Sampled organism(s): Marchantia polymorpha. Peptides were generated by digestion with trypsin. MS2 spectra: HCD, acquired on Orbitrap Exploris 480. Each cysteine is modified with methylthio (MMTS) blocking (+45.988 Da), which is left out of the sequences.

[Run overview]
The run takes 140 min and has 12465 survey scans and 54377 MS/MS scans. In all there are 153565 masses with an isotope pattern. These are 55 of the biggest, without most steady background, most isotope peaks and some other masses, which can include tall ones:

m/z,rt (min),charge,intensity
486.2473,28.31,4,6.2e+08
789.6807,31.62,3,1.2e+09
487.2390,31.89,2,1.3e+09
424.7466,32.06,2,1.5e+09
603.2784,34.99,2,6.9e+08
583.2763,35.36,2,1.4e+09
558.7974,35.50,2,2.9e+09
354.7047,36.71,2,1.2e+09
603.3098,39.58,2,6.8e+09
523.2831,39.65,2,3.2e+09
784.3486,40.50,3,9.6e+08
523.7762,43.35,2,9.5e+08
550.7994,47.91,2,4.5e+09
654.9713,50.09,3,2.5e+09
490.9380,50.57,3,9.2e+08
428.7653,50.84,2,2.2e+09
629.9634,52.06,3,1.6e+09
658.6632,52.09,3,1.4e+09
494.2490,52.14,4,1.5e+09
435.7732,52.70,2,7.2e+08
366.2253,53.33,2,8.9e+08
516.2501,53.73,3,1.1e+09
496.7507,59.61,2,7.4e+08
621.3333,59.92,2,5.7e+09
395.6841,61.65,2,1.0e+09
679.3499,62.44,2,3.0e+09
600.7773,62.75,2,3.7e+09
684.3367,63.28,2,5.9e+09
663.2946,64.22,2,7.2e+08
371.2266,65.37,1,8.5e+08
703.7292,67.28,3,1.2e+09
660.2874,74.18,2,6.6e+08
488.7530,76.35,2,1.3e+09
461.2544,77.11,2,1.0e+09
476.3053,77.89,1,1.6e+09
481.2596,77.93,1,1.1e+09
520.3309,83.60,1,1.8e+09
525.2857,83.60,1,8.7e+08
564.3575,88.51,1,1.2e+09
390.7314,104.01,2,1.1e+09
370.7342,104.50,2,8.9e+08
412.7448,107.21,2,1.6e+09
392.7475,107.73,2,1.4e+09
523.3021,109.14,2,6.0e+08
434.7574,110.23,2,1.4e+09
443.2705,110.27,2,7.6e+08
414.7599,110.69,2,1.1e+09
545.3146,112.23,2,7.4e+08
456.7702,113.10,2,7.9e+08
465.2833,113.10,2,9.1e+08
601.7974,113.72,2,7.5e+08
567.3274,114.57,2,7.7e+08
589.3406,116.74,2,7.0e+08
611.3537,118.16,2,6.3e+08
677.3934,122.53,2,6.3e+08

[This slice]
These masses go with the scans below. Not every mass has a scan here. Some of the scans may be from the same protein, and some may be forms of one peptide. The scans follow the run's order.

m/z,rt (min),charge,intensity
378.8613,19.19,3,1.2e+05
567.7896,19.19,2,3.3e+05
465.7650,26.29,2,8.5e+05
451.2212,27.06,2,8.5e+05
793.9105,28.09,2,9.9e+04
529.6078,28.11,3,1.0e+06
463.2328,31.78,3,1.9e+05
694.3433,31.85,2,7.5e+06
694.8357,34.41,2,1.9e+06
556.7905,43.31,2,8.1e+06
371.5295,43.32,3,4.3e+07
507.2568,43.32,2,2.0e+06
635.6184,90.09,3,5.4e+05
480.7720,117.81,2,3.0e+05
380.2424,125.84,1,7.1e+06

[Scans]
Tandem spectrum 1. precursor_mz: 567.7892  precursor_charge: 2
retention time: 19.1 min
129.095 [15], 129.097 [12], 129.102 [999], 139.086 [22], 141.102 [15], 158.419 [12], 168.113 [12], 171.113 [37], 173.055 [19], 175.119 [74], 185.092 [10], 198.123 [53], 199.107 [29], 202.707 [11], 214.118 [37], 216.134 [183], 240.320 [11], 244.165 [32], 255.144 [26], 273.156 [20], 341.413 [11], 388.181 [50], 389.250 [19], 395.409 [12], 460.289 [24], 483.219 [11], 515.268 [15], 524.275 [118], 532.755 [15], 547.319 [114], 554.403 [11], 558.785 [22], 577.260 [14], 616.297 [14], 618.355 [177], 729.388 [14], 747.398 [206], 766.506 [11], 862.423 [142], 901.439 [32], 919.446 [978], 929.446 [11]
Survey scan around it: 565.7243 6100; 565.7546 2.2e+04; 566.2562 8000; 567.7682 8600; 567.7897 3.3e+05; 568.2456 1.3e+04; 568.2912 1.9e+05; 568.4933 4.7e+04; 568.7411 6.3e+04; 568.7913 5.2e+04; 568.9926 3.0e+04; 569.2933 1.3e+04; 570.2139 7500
Best candidate: SKGDEASATLR
Confidence: 99%
Alternatives: none
Assignments:
m/z 173.055: GD internal
m/z 175.119: y1
m/z 198.123: b2-H2O
m/z 199.107: b2-NH3
m/z 216.134: b2
m/z 255.144: b3-H2O
m/z 273.156: b3
m/z 388.181: b4
m/z 389.250: y3
m/z 460.289: y4
m/z 515.268: y10-H2O 2+
m/z 524.275: y10 2+
m/z 547.319: y5
m/z 558.785: precursor-H2O 2+
m/z 618.355: y6
m/z 729.388: y7-H2O
m/z 747.398: y7
m/z 862.423: y8
m/z 901.439: y9-H2O
m/z 919.446: y9

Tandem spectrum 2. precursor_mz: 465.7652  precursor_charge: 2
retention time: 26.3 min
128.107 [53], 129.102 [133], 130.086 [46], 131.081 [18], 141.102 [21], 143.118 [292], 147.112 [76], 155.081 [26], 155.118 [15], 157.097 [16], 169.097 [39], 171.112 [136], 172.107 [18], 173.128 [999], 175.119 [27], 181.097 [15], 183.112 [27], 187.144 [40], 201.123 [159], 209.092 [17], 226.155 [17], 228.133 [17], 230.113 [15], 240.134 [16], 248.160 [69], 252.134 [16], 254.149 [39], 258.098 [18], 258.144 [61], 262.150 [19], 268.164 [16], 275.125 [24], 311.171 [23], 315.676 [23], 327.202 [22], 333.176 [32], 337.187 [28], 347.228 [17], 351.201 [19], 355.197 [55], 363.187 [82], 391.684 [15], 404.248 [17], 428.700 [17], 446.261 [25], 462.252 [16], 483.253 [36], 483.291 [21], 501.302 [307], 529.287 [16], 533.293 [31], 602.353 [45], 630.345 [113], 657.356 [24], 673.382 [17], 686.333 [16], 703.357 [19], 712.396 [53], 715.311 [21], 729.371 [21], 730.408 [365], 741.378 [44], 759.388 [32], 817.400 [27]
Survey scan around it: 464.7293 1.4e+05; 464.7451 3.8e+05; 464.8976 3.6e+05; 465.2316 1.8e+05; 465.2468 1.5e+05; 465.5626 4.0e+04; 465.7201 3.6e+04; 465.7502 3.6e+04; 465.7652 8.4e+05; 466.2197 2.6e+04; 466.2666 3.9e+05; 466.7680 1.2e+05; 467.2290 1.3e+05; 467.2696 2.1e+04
Best candidate: TVGATPGVTK
Confidence: 99%
Alternatives: none
Assignments:
m/z 129.102: y1-H2O
m/z 130.086: y1-NH3
m/z 147.112: y1
m/z 155.081: PG internal
m/z 157.097: VG internal
m/z 173.128: a2
m/z 183.112: b2-H2O
m/z 201.123: b2
m/z 228.133: VGA internal
m/z 230.113: GAT internal
m/z 240.134: b3-H2O
m/z 248.160: y2
m/z 254.149: PGV internal
m/z 258.144: b3
m/z 311.171: b4-H2O
m/z 347.228: y3
m/z 355.197: TPGV internal
m/z 404.248: y4
m/z 483.291: y5-H2O
m/z 501.302: y5
m/z 602.353: y6
m/z 673.382: y7
m/z 712.396: y8-H2O
m/z 730.408: y8

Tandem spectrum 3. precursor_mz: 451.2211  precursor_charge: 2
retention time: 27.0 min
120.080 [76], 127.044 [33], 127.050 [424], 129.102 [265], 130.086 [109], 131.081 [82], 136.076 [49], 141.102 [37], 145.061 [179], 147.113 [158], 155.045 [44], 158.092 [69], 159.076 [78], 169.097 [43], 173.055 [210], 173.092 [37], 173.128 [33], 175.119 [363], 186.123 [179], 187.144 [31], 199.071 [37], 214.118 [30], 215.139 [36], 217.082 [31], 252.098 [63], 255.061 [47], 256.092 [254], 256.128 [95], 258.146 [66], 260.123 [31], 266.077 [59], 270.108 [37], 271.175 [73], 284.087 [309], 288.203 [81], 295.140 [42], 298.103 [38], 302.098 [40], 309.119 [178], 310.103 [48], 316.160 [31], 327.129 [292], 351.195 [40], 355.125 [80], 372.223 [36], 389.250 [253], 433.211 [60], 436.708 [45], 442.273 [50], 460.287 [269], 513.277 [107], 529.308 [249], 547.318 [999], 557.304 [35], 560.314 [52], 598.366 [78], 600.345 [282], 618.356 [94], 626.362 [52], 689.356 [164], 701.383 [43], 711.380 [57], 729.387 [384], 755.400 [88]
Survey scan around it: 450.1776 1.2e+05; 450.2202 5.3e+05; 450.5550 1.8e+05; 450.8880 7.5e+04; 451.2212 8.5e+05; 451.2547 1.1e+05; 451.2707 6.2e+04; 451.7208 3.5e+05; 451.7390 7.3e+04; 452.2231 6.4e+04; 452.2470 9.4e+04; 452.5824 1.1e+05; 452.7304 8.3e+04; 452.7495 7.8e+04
Compared with scan 1, the neutral mass is about 233.14 Da lighter. The peaks in common include scan 1's y1, y3, y4, y5 and y6.
Best candidate: GDE(-h2o)ASATLR
Confidence: 85%
Alternatives: none
Assignments:
m/z 131.081: AS-CO internal
m/z 145.061: a2
m/z 155.045: b2-H2O
m/z 158.092: y1-NH3
m/z 159.076: AS internal
m/z 173.055: b2
m/z 173.092: AT internal
m/z 175.119: y1
m/z 187.144: TL-CO internal
m/z 215.139: TL internal
m/z 252.098: E(-h2o)AS-H2O internal
m/z 256.092: a3
m/z 260.123: SAT internal
m/z 266.077: b3-H2O
m/z 270.108: E(-h2o)AS internal
m/z 271.175: y2-NH3
m/z 284.087: b3
m/z 288.203: y2
m/z 298.103: DE(-h2o)A internal
m/z 327.129: a4
m/z 355.125: b4
m/z 372.223: y3-NH3
m/z 389.250: y3
m/z 442.273: y4-H2O
m/z 460.287: y4
m/z 529.308: y5-H2O
m/z 547.318: y5
m/z 600.345: y6-H2O
m/z 618.356: y6
m/z 711.380: y7-H2O
m/z 729.387: y7

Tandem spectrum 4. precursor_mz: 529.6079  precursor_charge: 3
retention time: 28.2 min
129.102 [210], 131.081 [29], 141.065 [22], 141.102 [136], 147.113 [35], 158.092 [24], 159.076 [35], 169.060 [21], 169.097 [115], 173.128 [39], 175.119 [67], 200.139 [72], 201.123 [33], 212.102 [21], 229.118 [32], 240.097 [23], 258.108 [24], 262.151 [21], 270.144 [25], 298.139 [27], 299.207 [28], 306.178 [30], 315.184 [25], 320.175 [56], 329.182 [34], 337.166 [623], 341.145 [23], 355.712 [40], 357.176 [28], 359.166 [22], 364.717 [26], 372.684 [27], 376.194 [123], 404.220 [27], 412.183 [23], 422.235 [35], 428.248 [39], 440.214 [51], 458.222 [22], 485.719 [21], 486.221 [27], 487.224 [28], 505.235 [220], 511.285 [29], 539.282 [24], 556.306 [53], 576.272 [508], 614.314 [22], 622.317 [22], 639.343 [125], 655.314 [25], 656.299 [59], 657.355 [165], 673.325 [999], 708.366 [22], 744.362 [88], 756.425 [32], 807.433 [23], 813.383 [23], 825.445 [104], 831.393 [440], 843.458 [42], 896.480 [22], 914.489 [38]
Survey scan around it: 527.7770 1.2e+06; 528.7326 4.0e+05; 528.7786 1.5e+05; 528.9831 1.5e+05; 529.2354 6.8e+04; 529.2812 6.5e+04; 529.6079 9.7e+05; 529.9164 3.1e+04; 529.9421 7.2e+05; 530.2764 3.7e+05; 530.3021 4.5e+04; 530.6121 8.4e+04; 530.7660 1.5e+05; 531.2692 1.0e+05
Best candidate: AKVEQTVSAPAENSR
Confidence: 99%
Alternatives: none
Assignments:
m/z 131.081: SA-CO internal
m/z 141.065: SA-H2O internal
m/z 141.102: b3-H2O 2+
m/z 158.092: y1-NH3
m/z 159.076: SA internal
m/z 169.097: AP internal
m/z 173.128: TV-CO internal
m/z 175.119: y1
m/z 200.139: b2
m/z 201.123: TV internal
m/z 229.118: VE internal
m/z 240.097: EQ-H2O internal
m/z 258.108: EQ internal
m/z 262.151: y2
m/z 270.144: b5-NH3 2+
m/z 298.139: PAE internal
m/z 299.207: b3
m/z 320.175: b6-H2O 2+
m/z 329.182: b6 2+
m/z 337.166: y6 2+
m/z 357.176: VEQ internal
m/z 359.166: y3-NH3
m/z 372.684: y7 2+
m/z 376.194: y3
m/z 412.183: PAEN internal
m/z 422.235: b8 2+
m/z 428.248: b4
m/z 458.222: VEQT internal
m/z 487.224: y4-H2O
m/z 505.235: y4
m/z 539.282: b5-NH3
m/z 556.306: b5
m/z 576.272: y5
m/z 639.343: b6-H2O
m/z 655.314: y6-H2O
m/z 656.299: y6-NH3
m/z 657.355: b6
m/z 673.325: y6
m/z 744.362: y7
m/z 756.425: b7
m/z 813.383: y8-H2O
m/z 825.445: b8-H2O
m/z 831.393: y8
m/z 843.458: b8
m/z 896.480: b9-H2O
m/z 914.489: b9

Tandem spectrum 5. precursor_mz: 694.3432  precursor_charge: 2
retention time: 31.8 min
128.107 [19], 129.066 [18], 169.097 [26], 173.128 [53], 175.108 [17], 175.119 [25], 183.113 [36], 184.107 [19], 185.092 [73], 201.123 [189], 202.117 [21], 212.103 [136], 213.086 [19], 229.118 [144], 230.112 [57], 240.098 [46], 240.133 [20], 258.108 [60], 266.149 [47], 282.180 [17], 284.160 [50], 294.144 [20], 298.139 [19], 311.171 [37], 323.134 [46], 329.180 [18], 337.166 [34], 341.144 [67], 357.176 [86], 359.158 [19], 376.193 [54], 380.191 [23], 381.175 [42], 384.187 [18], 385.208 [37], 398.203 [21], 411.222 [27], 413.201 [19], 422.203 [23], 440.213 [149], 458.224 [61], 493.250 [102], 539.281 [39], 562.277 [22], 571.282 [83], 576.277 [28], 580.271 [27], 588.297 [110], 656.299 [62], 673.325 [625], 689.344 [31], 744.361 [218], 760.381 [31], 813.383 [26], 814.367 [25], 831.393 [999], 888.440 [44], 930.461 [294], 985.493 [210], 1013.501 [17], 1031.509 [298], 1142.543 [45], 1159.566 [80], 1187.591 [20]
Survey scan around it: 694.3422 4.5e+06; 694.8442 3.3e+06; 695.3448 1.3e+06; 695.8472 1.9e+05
Relative to scan 4, the neutral mass is about 199.13 Da lighter. Shared peaks include scan 4's y1, y3, y5, y6, y6 2+, y7 and y8. Moved by the same mass: that scan's b4 to 229.118 (b2 here), b5 to 357.176 (b3 here), b6 to 458.224 (b4 here).
Best candidate: VEQTVSAPAENSR
Confidence: 99%
Alternatives: none
Assignments:
m/z 169.097: AP internal
m/z 175.119: y1
m/z 201.123: a2
m/z 202.117: QT-CO internal
m/z 212.103: QT-H2O internal
m/z 229.118: b2
m/z 230.112: QT internal
m/z 240.098: EQ-H2O internal
m/z 240.133: APA internal
m/z 258.108: EQ internal
m/z 298.139: PAE internal
m/z 329.180: a3
m/z 337.166: y6 2+
m/z 357.176: b3
m/z 376.193: y3
m/z 440.213: b4-H2O
m/z 458.224: b4
m/z 539.281: b5-H2O
m/z 571.282: y11-H2O 2+
m/z 576.277: y5
m/z 656.299: y6-NH3
m/z 673.325: y6
m/z 744.361: y7
m/z 813.383: y8-H2O
m/z 814.367: y8-NH3
m/z 831.393: y8
m/z 930.461: y9
m/z 1013.501: y10-H2O
m/z 1031.509: y10
m/z 1142.543: y11-NH3
m/z 1159.566: y11

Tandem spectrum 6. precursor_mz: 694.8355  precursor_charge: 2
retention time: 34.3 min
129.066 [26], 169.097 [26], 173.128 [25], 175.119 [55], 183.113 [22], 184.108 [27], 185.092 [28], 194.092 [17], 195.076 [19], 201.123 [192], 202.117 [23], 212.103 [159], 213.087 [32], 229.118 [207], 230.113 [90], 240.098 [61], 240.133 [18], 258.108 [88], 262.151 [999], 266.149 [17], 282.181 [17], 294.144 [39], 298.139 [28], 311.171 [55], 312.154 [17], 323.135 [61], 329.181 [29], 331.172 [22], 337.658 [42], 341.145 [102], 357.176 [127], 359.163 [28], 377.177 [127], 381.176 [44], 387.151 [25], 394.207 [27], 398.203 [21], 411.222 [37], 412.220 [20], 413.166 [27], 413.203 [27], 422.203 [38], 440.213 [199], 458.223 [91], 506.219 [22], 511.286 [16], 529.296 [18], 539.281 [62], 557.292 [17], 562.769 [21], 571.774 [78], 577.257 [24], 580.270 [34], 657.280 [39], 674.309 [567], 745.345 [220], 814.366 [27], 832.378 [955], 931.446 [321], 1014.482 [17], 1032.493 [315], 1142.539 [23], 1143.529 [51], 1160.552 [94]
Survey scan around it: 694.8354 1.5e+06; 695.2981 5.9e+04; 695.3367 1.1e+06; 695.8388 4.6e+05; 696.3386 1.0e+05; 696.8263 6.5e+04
Relative to scan 5, this peptide measures about 0.98 Da heavier. The peaks in common include that scan's b2, b3, b4 and y1. Moved by the same mass, divided by the ion's charge: scan 5's y3 to 377.177, y5 to 577.257, y6 to 674.309, y6 2+ to 337.658, y7 to 745.345.
Best candidate: VEQTVSAPAEN(deam)SR
Confidence: 99%
Alternatives: none
Assignments:
m/z 169.097: AP internal
m/z 175.119: y1
m/z 201.123: a2
m/z 202.117: QT-CO internal
m/z 212.103: QT-H2O internal
m/z 229.118: b2
m/z 230.113: QT internal
m/z 240.098: EQ-H2O internal
m/z 240.133: APA internal
m/z 258.108: EQ internal
m/z 262.151: y2
m/z 298.139: PAE internal
m/z 329.181: a3
m/z 337.658: y6 2+
m/z 357.176: b3
m/z 359.163: y3-H2O
m/z 377.177: y3
m/z 413.166: PAEN(deam) internal
m/z 440.213: b4-H2O
m/z 458.223: b4
m/z 506.219: y4
m/z 529.296: a5
m/z 539.281: b5-H2O
m/z 557.292: b5
m/z 571.774: y11-H2O 2+
m/z 577.257: y5
m/z 657.280: y6-NH3
m/z 674.309: y6
m/z 745.345: y7
m/z 814.366: y8-H2O
m/z 832.378: y8
m/z 931.446: y9
m/z 1014.482: y10-H2O
m/z 1032.493: y10
m/z 1142.539: y11-H2O
m/z 1143.529: y11-NH3
m/z 1160.552: y11

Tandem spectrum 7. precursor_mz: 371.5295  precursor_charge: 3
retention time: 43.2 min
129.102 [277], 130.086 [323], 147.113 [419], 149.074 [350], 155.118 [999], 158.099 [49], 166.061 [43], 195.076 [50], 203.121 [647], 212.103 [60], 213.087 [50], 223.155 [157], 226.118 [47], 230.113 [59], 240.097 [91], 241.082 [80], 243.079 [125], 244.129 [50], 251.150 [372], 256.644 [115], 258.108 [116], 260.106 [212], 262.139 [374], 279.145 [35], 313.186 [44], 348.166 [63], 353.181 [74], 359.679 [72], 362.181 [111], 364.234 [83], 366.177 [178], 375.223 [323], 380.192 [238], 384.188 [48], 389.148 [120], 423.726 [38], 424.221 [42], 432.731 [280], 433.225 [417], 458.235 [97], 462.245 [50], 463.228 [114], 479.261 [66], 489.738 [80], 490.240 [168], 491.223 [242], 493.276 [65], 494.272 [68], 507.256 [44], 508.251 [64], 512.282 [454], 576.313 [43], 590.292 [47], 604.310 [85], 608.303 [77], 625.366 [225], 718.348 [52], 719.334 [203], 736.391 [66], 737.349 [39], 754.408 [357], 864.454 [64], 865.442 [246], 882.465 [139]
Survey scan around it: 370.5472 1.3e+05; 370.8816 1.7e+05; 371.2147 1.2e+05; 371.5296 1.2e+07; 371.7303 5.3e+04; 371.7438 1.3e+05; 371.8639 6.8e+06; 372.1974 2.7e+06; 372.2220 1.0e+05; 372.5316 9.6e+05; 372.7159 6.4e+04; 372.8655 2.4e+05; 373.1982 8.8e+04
Best candidate: VMQEIHLDK
Confidence: 99%
Alternatives: none
Assignments:
m/z 129.102: y1-H2O
m/z 130.086: y1-NH3
m/z 147.113: y1
m/z 203.121: a2
m/z 223.155: IH-CO internal
m/z 230.113: QE-CO internal
m/z 240.097: QE-H2O internal
m/z 244.129: y2-H2O
m/z 251.150: IH internal
m/z 256.644: y4 2+
m/z 258.108: QE internal
m/z 260.106: MQ internal
m/z 262.139: y2
m/z 313.186: y5 2+
m/z 362.181: EIH-H2O internal
m/z 364.234: IHL internal
m/z 366.177: HLD internal
m/z 375.223: y3
m/z 380.192: EIH internal
m/z 389.148: MQE internal
m/z 432.731: y7-H2O 2+
m/z 433.225: y7-NH3 2+
m/z 479.261: IHLD internal
m/z 493.276: EIHL internal
m/z 494.272: y4-H2O
m/z 507.256: y8 2+
m/z 508.251: QEIH internal
m/z 512.282: y4
m/z 625.366: y5
m/z 736.391: y6-H2O
m/z 754.408: y6
m/z 864.454: y7-H2O
m/z 865.442: y7-NH3
m/z 882.465: y7

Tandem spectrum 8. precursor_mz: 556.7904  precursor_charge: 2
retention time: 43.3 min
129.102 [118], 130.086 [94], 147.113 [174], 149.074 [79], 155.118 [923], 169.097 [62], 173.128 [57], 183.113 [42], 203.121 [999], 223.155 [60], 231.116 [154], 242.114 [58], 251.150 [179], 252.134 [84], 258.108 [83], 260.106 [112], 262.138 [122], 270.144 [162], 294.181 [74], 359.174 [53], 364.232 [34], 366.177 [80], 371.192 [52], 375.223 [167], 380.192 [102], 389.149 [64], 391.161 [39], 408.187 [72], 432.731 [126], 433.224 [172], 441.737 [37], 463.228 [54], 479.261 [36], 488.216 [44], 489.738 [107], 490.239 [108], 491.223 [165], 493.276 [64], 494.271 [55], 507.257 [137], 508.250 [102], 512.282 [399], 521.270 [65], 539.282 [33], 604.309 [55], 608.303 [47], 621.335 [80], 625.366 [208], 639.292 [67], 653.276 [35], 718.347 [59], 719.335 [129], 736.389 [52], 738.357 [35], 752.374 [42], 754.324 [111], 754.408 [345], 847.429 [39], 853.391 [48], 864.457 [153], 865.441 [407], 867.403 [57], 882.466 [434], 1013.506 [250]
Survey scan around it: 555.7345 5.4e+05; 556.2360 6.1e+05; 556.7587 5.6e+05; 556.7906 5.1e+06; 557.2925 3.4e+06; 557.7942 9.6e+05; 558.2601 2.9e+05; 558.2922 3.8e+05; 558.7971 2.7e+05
The same neutral mass as scan 7, at another charge and at about the same time. The peaks in common include that scan's y1, y2, y3, y4, y5, y6, y7 and y8 2+.
Best candidate: VMQEIHLDK
Confidence: 99%
Alternatives: none
Assignments:
m/z 129.102: y1-H2O
m/z 130.086: y1-NH3
m/z 147.113: y1
m/z 203.121: a2
m/z 223.155: IH-CO internal
m/z 231.116: b2
m/z 251.150: IH internal
m/z 258.108: QE internal
m/z 260.106: MQ internal
m/z 262.138: y2
m/z 359.174: b3
m/z 364.232: IHL internal
m/z 366.177: HLD internal
m/z 371.192: QEI internal
m/z 375.223: y3
m/z 380.192: EIH internal
m/z 389.149: MQE internal
m/z 432.731: y7-H2O 2+
m/z 433.224: y7-NH3 2+
m/z 441.737: y7 2+
m/z 479.261: IHLD internal
m/z 488.216: b4
m/z 493.276: EIHL internal
m/z 494.271: y4-H2O
m/z 507.257: y8 2+
m/z 508.250: QEIH internal
m/z 512.282: y4
m/z 625.366: y5
m/z 738.357: b6
m/z 754.408: y6
m/z 864.457: y7-H2O
m/z 865.441: y7-NH3
m/z 882.466: y7
m/z 1013.506: y8

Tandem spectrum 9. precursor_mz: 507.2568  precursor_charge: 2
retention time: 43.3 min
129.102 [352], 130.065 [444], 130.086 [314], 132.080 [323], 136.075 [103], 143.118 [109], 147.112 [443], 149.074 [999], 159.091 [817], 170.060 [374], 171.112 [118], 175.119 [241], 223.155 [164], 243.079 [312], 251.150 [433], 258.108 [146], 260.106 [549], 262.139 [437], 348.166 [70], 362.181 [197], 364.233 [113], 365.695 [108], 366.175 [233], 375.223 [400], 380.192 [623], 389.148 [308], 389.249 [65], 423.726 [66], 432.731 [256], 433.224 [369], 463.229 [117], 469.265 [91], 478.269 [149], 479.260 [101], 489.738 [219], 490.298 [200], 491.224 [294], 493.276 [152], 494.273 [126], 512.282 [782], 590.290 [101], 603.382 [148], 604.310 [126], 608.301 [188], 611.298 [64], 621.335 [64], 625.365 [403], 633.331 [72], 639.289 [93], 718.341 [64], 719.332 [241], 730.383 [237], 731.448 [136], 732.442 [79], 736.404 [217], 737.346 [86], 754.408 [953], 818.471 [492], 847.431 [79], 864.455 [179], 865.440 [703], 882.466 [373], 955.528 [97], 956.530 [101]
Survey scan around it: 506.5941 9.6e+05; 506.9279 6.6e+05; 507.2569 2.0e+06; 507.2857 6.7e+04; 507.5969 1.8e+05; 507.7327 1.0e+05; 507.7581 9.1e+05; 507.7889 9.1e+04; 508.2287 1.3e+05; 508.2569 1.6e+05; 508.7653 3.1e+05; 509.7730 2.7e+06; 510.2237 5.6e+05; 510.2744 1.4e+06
Against scan 8, this peptide measures about 99.07 Da lighter. The two peak together, so the shorter may have broken off the longer in the ion source. Shared peaks include scan 8's y1, y2, y3, y4, y5, y6 and y7. Shifted by that mass: that scan's b3 to 260.106 (b2 here), b4 to 389.148 (b3 here), b6 to 639.289 (b5 here).
Best candidate: MQEIHLDK
Confidence: 99%
Alternatives: none
Assignments:
m/z 129.102: y1-H2O
m/z 130.086: y1-NH3
m/z 147.112: y1
m/z 223.155: IH-CO internal
m/z 243.079: b2-NH3
m/z 251.150: IH internal
m/z 258.108: QE internal
m/z 260.106: b2
m/z 262.139: y2
m/z 362.181: EIH-H2O internal
m/z 364.233: IHL internal
m/z 366.175: HLD internal
m/z 375.223: y3
m/z 380.192: EIH internal
m/z 389.148: b3
m/z 432.731: y7-H2O 2+
m/z 433.224: y7-NH3 2+
m/z 479.260: IHLD internal
m/z 493.276: EIHL internal
m/z 494.273: y4-H2O
m/z 512.282: y4
m/z 611.298: a5
m/z 625.365: y5
m/z 639.289: b5
m/z 736.404: y6-H2O
m/z 754.408: y6
m/z 864.455: y7-H2O
m/z 865.440: y7-NH3
m/z 882.466: y7

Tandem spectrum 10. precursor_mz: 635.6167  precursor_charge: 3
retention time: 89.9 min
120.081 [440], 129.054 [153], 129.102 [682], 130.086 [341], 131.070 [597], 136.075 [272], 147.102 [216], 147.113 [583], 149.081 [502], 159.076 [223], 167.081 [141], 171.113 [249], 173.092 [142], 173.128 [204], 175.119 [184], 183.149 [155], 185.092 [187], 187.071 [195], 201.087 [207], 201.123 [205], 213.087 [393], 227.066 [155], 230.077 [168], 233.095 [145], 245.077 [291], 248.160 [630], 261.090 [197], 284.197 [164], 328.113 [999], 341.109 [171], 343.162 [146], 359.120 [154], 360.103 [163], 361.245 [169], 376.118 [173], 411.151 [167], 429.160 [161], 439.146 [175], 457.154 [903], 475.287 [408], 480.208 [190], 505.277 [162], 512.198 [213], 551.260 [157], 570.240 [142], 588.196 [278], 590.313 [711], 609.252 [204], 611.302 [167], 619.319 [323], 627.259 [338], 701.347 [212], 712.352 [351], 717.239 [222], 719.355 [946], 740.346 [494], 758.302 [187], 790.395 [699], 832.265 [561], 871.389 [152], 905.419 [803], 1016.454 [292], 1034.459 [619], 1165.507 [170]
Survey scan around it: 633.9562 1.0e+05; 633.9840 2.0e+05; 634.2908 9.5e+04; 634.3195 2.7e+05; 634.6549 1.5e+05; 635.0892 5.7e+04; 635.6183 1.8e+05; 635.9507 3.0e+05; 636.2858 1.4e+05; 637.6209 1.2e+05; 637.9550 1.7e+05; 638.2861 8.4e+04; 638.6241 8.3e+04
Best candidate: LGIPDDEMEDAEDNLTK
Confidence: 99%
Alternatives: none
Assignments:
m/z 129.102: y1-H2O
m/z 130.086: y1-NH3
m/z 147.113: y1
m/z 171.113: b2
m/z 248.160: y2
m/z 284.197: b3
m/z 328.113: PDD internal
m/z 341.109: EDN-H2O internal
m/z 343.162: DNL internal
m/z 359.120: EDN internal
m/z 360.103: DDE internal
m/z 361.245: y3
m/z 376.118: DEM internal
m/z 457.154: PDDE internal
m/z 475.287: y4
m/z 588.196: PDDEM internal
m/z 590.313: y5
m/z 611.302: b6
m/z 701.347: y6-H2O
m/z 712.352: a7
m/z 717.239: PDDEME internal
m/z 719.355: y6
m/z 740.346: b7
m/z 790.395: y7
m/z 871.389: b8
m/z 905.419: y8
m/z 1016.454: y9-H2O
m/z 1034.459: y9
m/z 1165.507: y10

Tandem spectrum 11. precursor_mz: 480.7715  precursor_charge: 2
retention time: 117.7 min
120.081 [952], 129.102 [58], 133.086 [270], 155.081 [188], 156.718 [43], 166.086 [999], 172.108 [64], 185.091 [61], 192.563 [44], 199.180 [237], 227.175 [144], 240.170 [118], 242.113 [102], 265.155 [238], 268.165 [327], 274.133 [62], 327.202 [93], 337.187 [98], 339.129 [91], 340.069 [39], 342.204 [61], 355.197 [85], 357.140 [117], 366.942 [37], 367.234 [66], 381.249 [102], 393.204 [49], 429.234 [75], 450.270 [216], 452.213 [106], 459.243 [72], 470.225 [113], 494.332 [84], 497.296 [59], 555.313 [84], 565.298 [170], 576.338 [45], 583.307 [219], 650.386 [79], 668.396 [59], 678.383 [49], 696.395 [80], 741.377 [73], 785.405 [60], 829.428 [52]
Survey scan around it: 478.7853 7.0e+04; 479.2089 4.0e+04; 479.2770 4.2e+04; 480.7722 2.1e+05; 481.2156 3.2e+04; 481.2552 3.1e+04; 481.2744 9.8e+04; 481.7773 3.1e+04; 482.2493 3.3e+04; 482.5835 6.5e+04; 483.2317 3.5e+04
Best candidate: LLDSPGIVF
Confidence: 99%
Alternatives: none
Assignments:
m/z 120.081: Imm-F
m/z 155.081: PG internal
m/z 166.086: y1
m/z 185.091: SP internal
m/z 199.180: a2
m/z 227.175: b2
m/z 242.113: SPG internal
m/z 265.155: y2
m/z 268.165: PGI internal
m/z 342.204: b3
m/z 355.197: SPGI internal
m/z 357.140: DSPG internal
m/z 367.234: PGIV internal
m/z 429.234: b4
m/z 555.313: a6
m/z 565.298: b6-H2O
m/z 583.307: b6
m/z 668.396: a7
m/z 678.383: b7-H2O
m/z 696.395: b7

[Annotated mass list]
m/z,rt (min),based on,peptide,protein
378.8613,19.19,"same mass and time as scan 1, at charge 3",SKGDEASATLR,CP-type G domain-containing protein (A0A176VR49)
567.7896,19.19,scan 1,SKGDEASATLR,CP-type G domain-containing protein (A0A176VR49)
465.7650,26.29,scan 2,TVGATPGVTK,CP-type G domain-containing protein (A0A176VR49)
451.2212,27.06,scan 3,GDE(-h2o)ASATLR,CP-type G domain-containing protein (A0A176VR49)
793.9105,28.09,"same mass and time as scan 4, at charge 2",AKVEQTVSAPAENSR,CP-type G domain-containing protein (A0A176VR49)
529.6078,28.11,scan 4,AKVEQTVSAPAENSR,CP-type G domain-containing protein (A0A176VR49)
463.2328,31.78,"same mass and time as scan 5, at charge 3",VEQTVSAPAENSR,CP-type G domain-containing protein (A0A176VR49)
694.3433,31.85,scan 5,VEQTVSAPAENSR,CP-type G domain-containing protein (A0A176VR49)
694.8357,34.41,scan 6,VEQTVSAPAEN(deam)SR,CP-type G domain-containing protein (A0A176VR49)
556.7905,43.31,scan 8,VMQEIHLDK,CP-type G domain-containing protein (A0A176VR49)
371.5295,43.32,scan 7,VMQEIHLDK,CP-type G domain-containing protein (A0A176VR49)
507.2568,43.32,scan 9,MQEIHLDK,CP-type G domain-containing protein (A0A176VR49)
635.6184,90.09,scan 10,LGIPDDEMEDAEDNLTK,CP-type G domain-containing protein (A0A176VR49)
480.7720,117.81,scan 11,LLDSPGIVF,CP-type G domain-containing protein (A0A176VR49)
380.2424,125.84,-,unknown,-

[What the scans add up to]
- Scans 1, 2, 3, 4, 5, 6, 7, 8, 9, 10 and 11: 9 peptides of CP-type G domain-containing protein (AXG93_4697s1010, A0A176VR49). These scans cover residues 94-110, 128-142, 303-321, 325-333 and 336-346 of its 520 residues.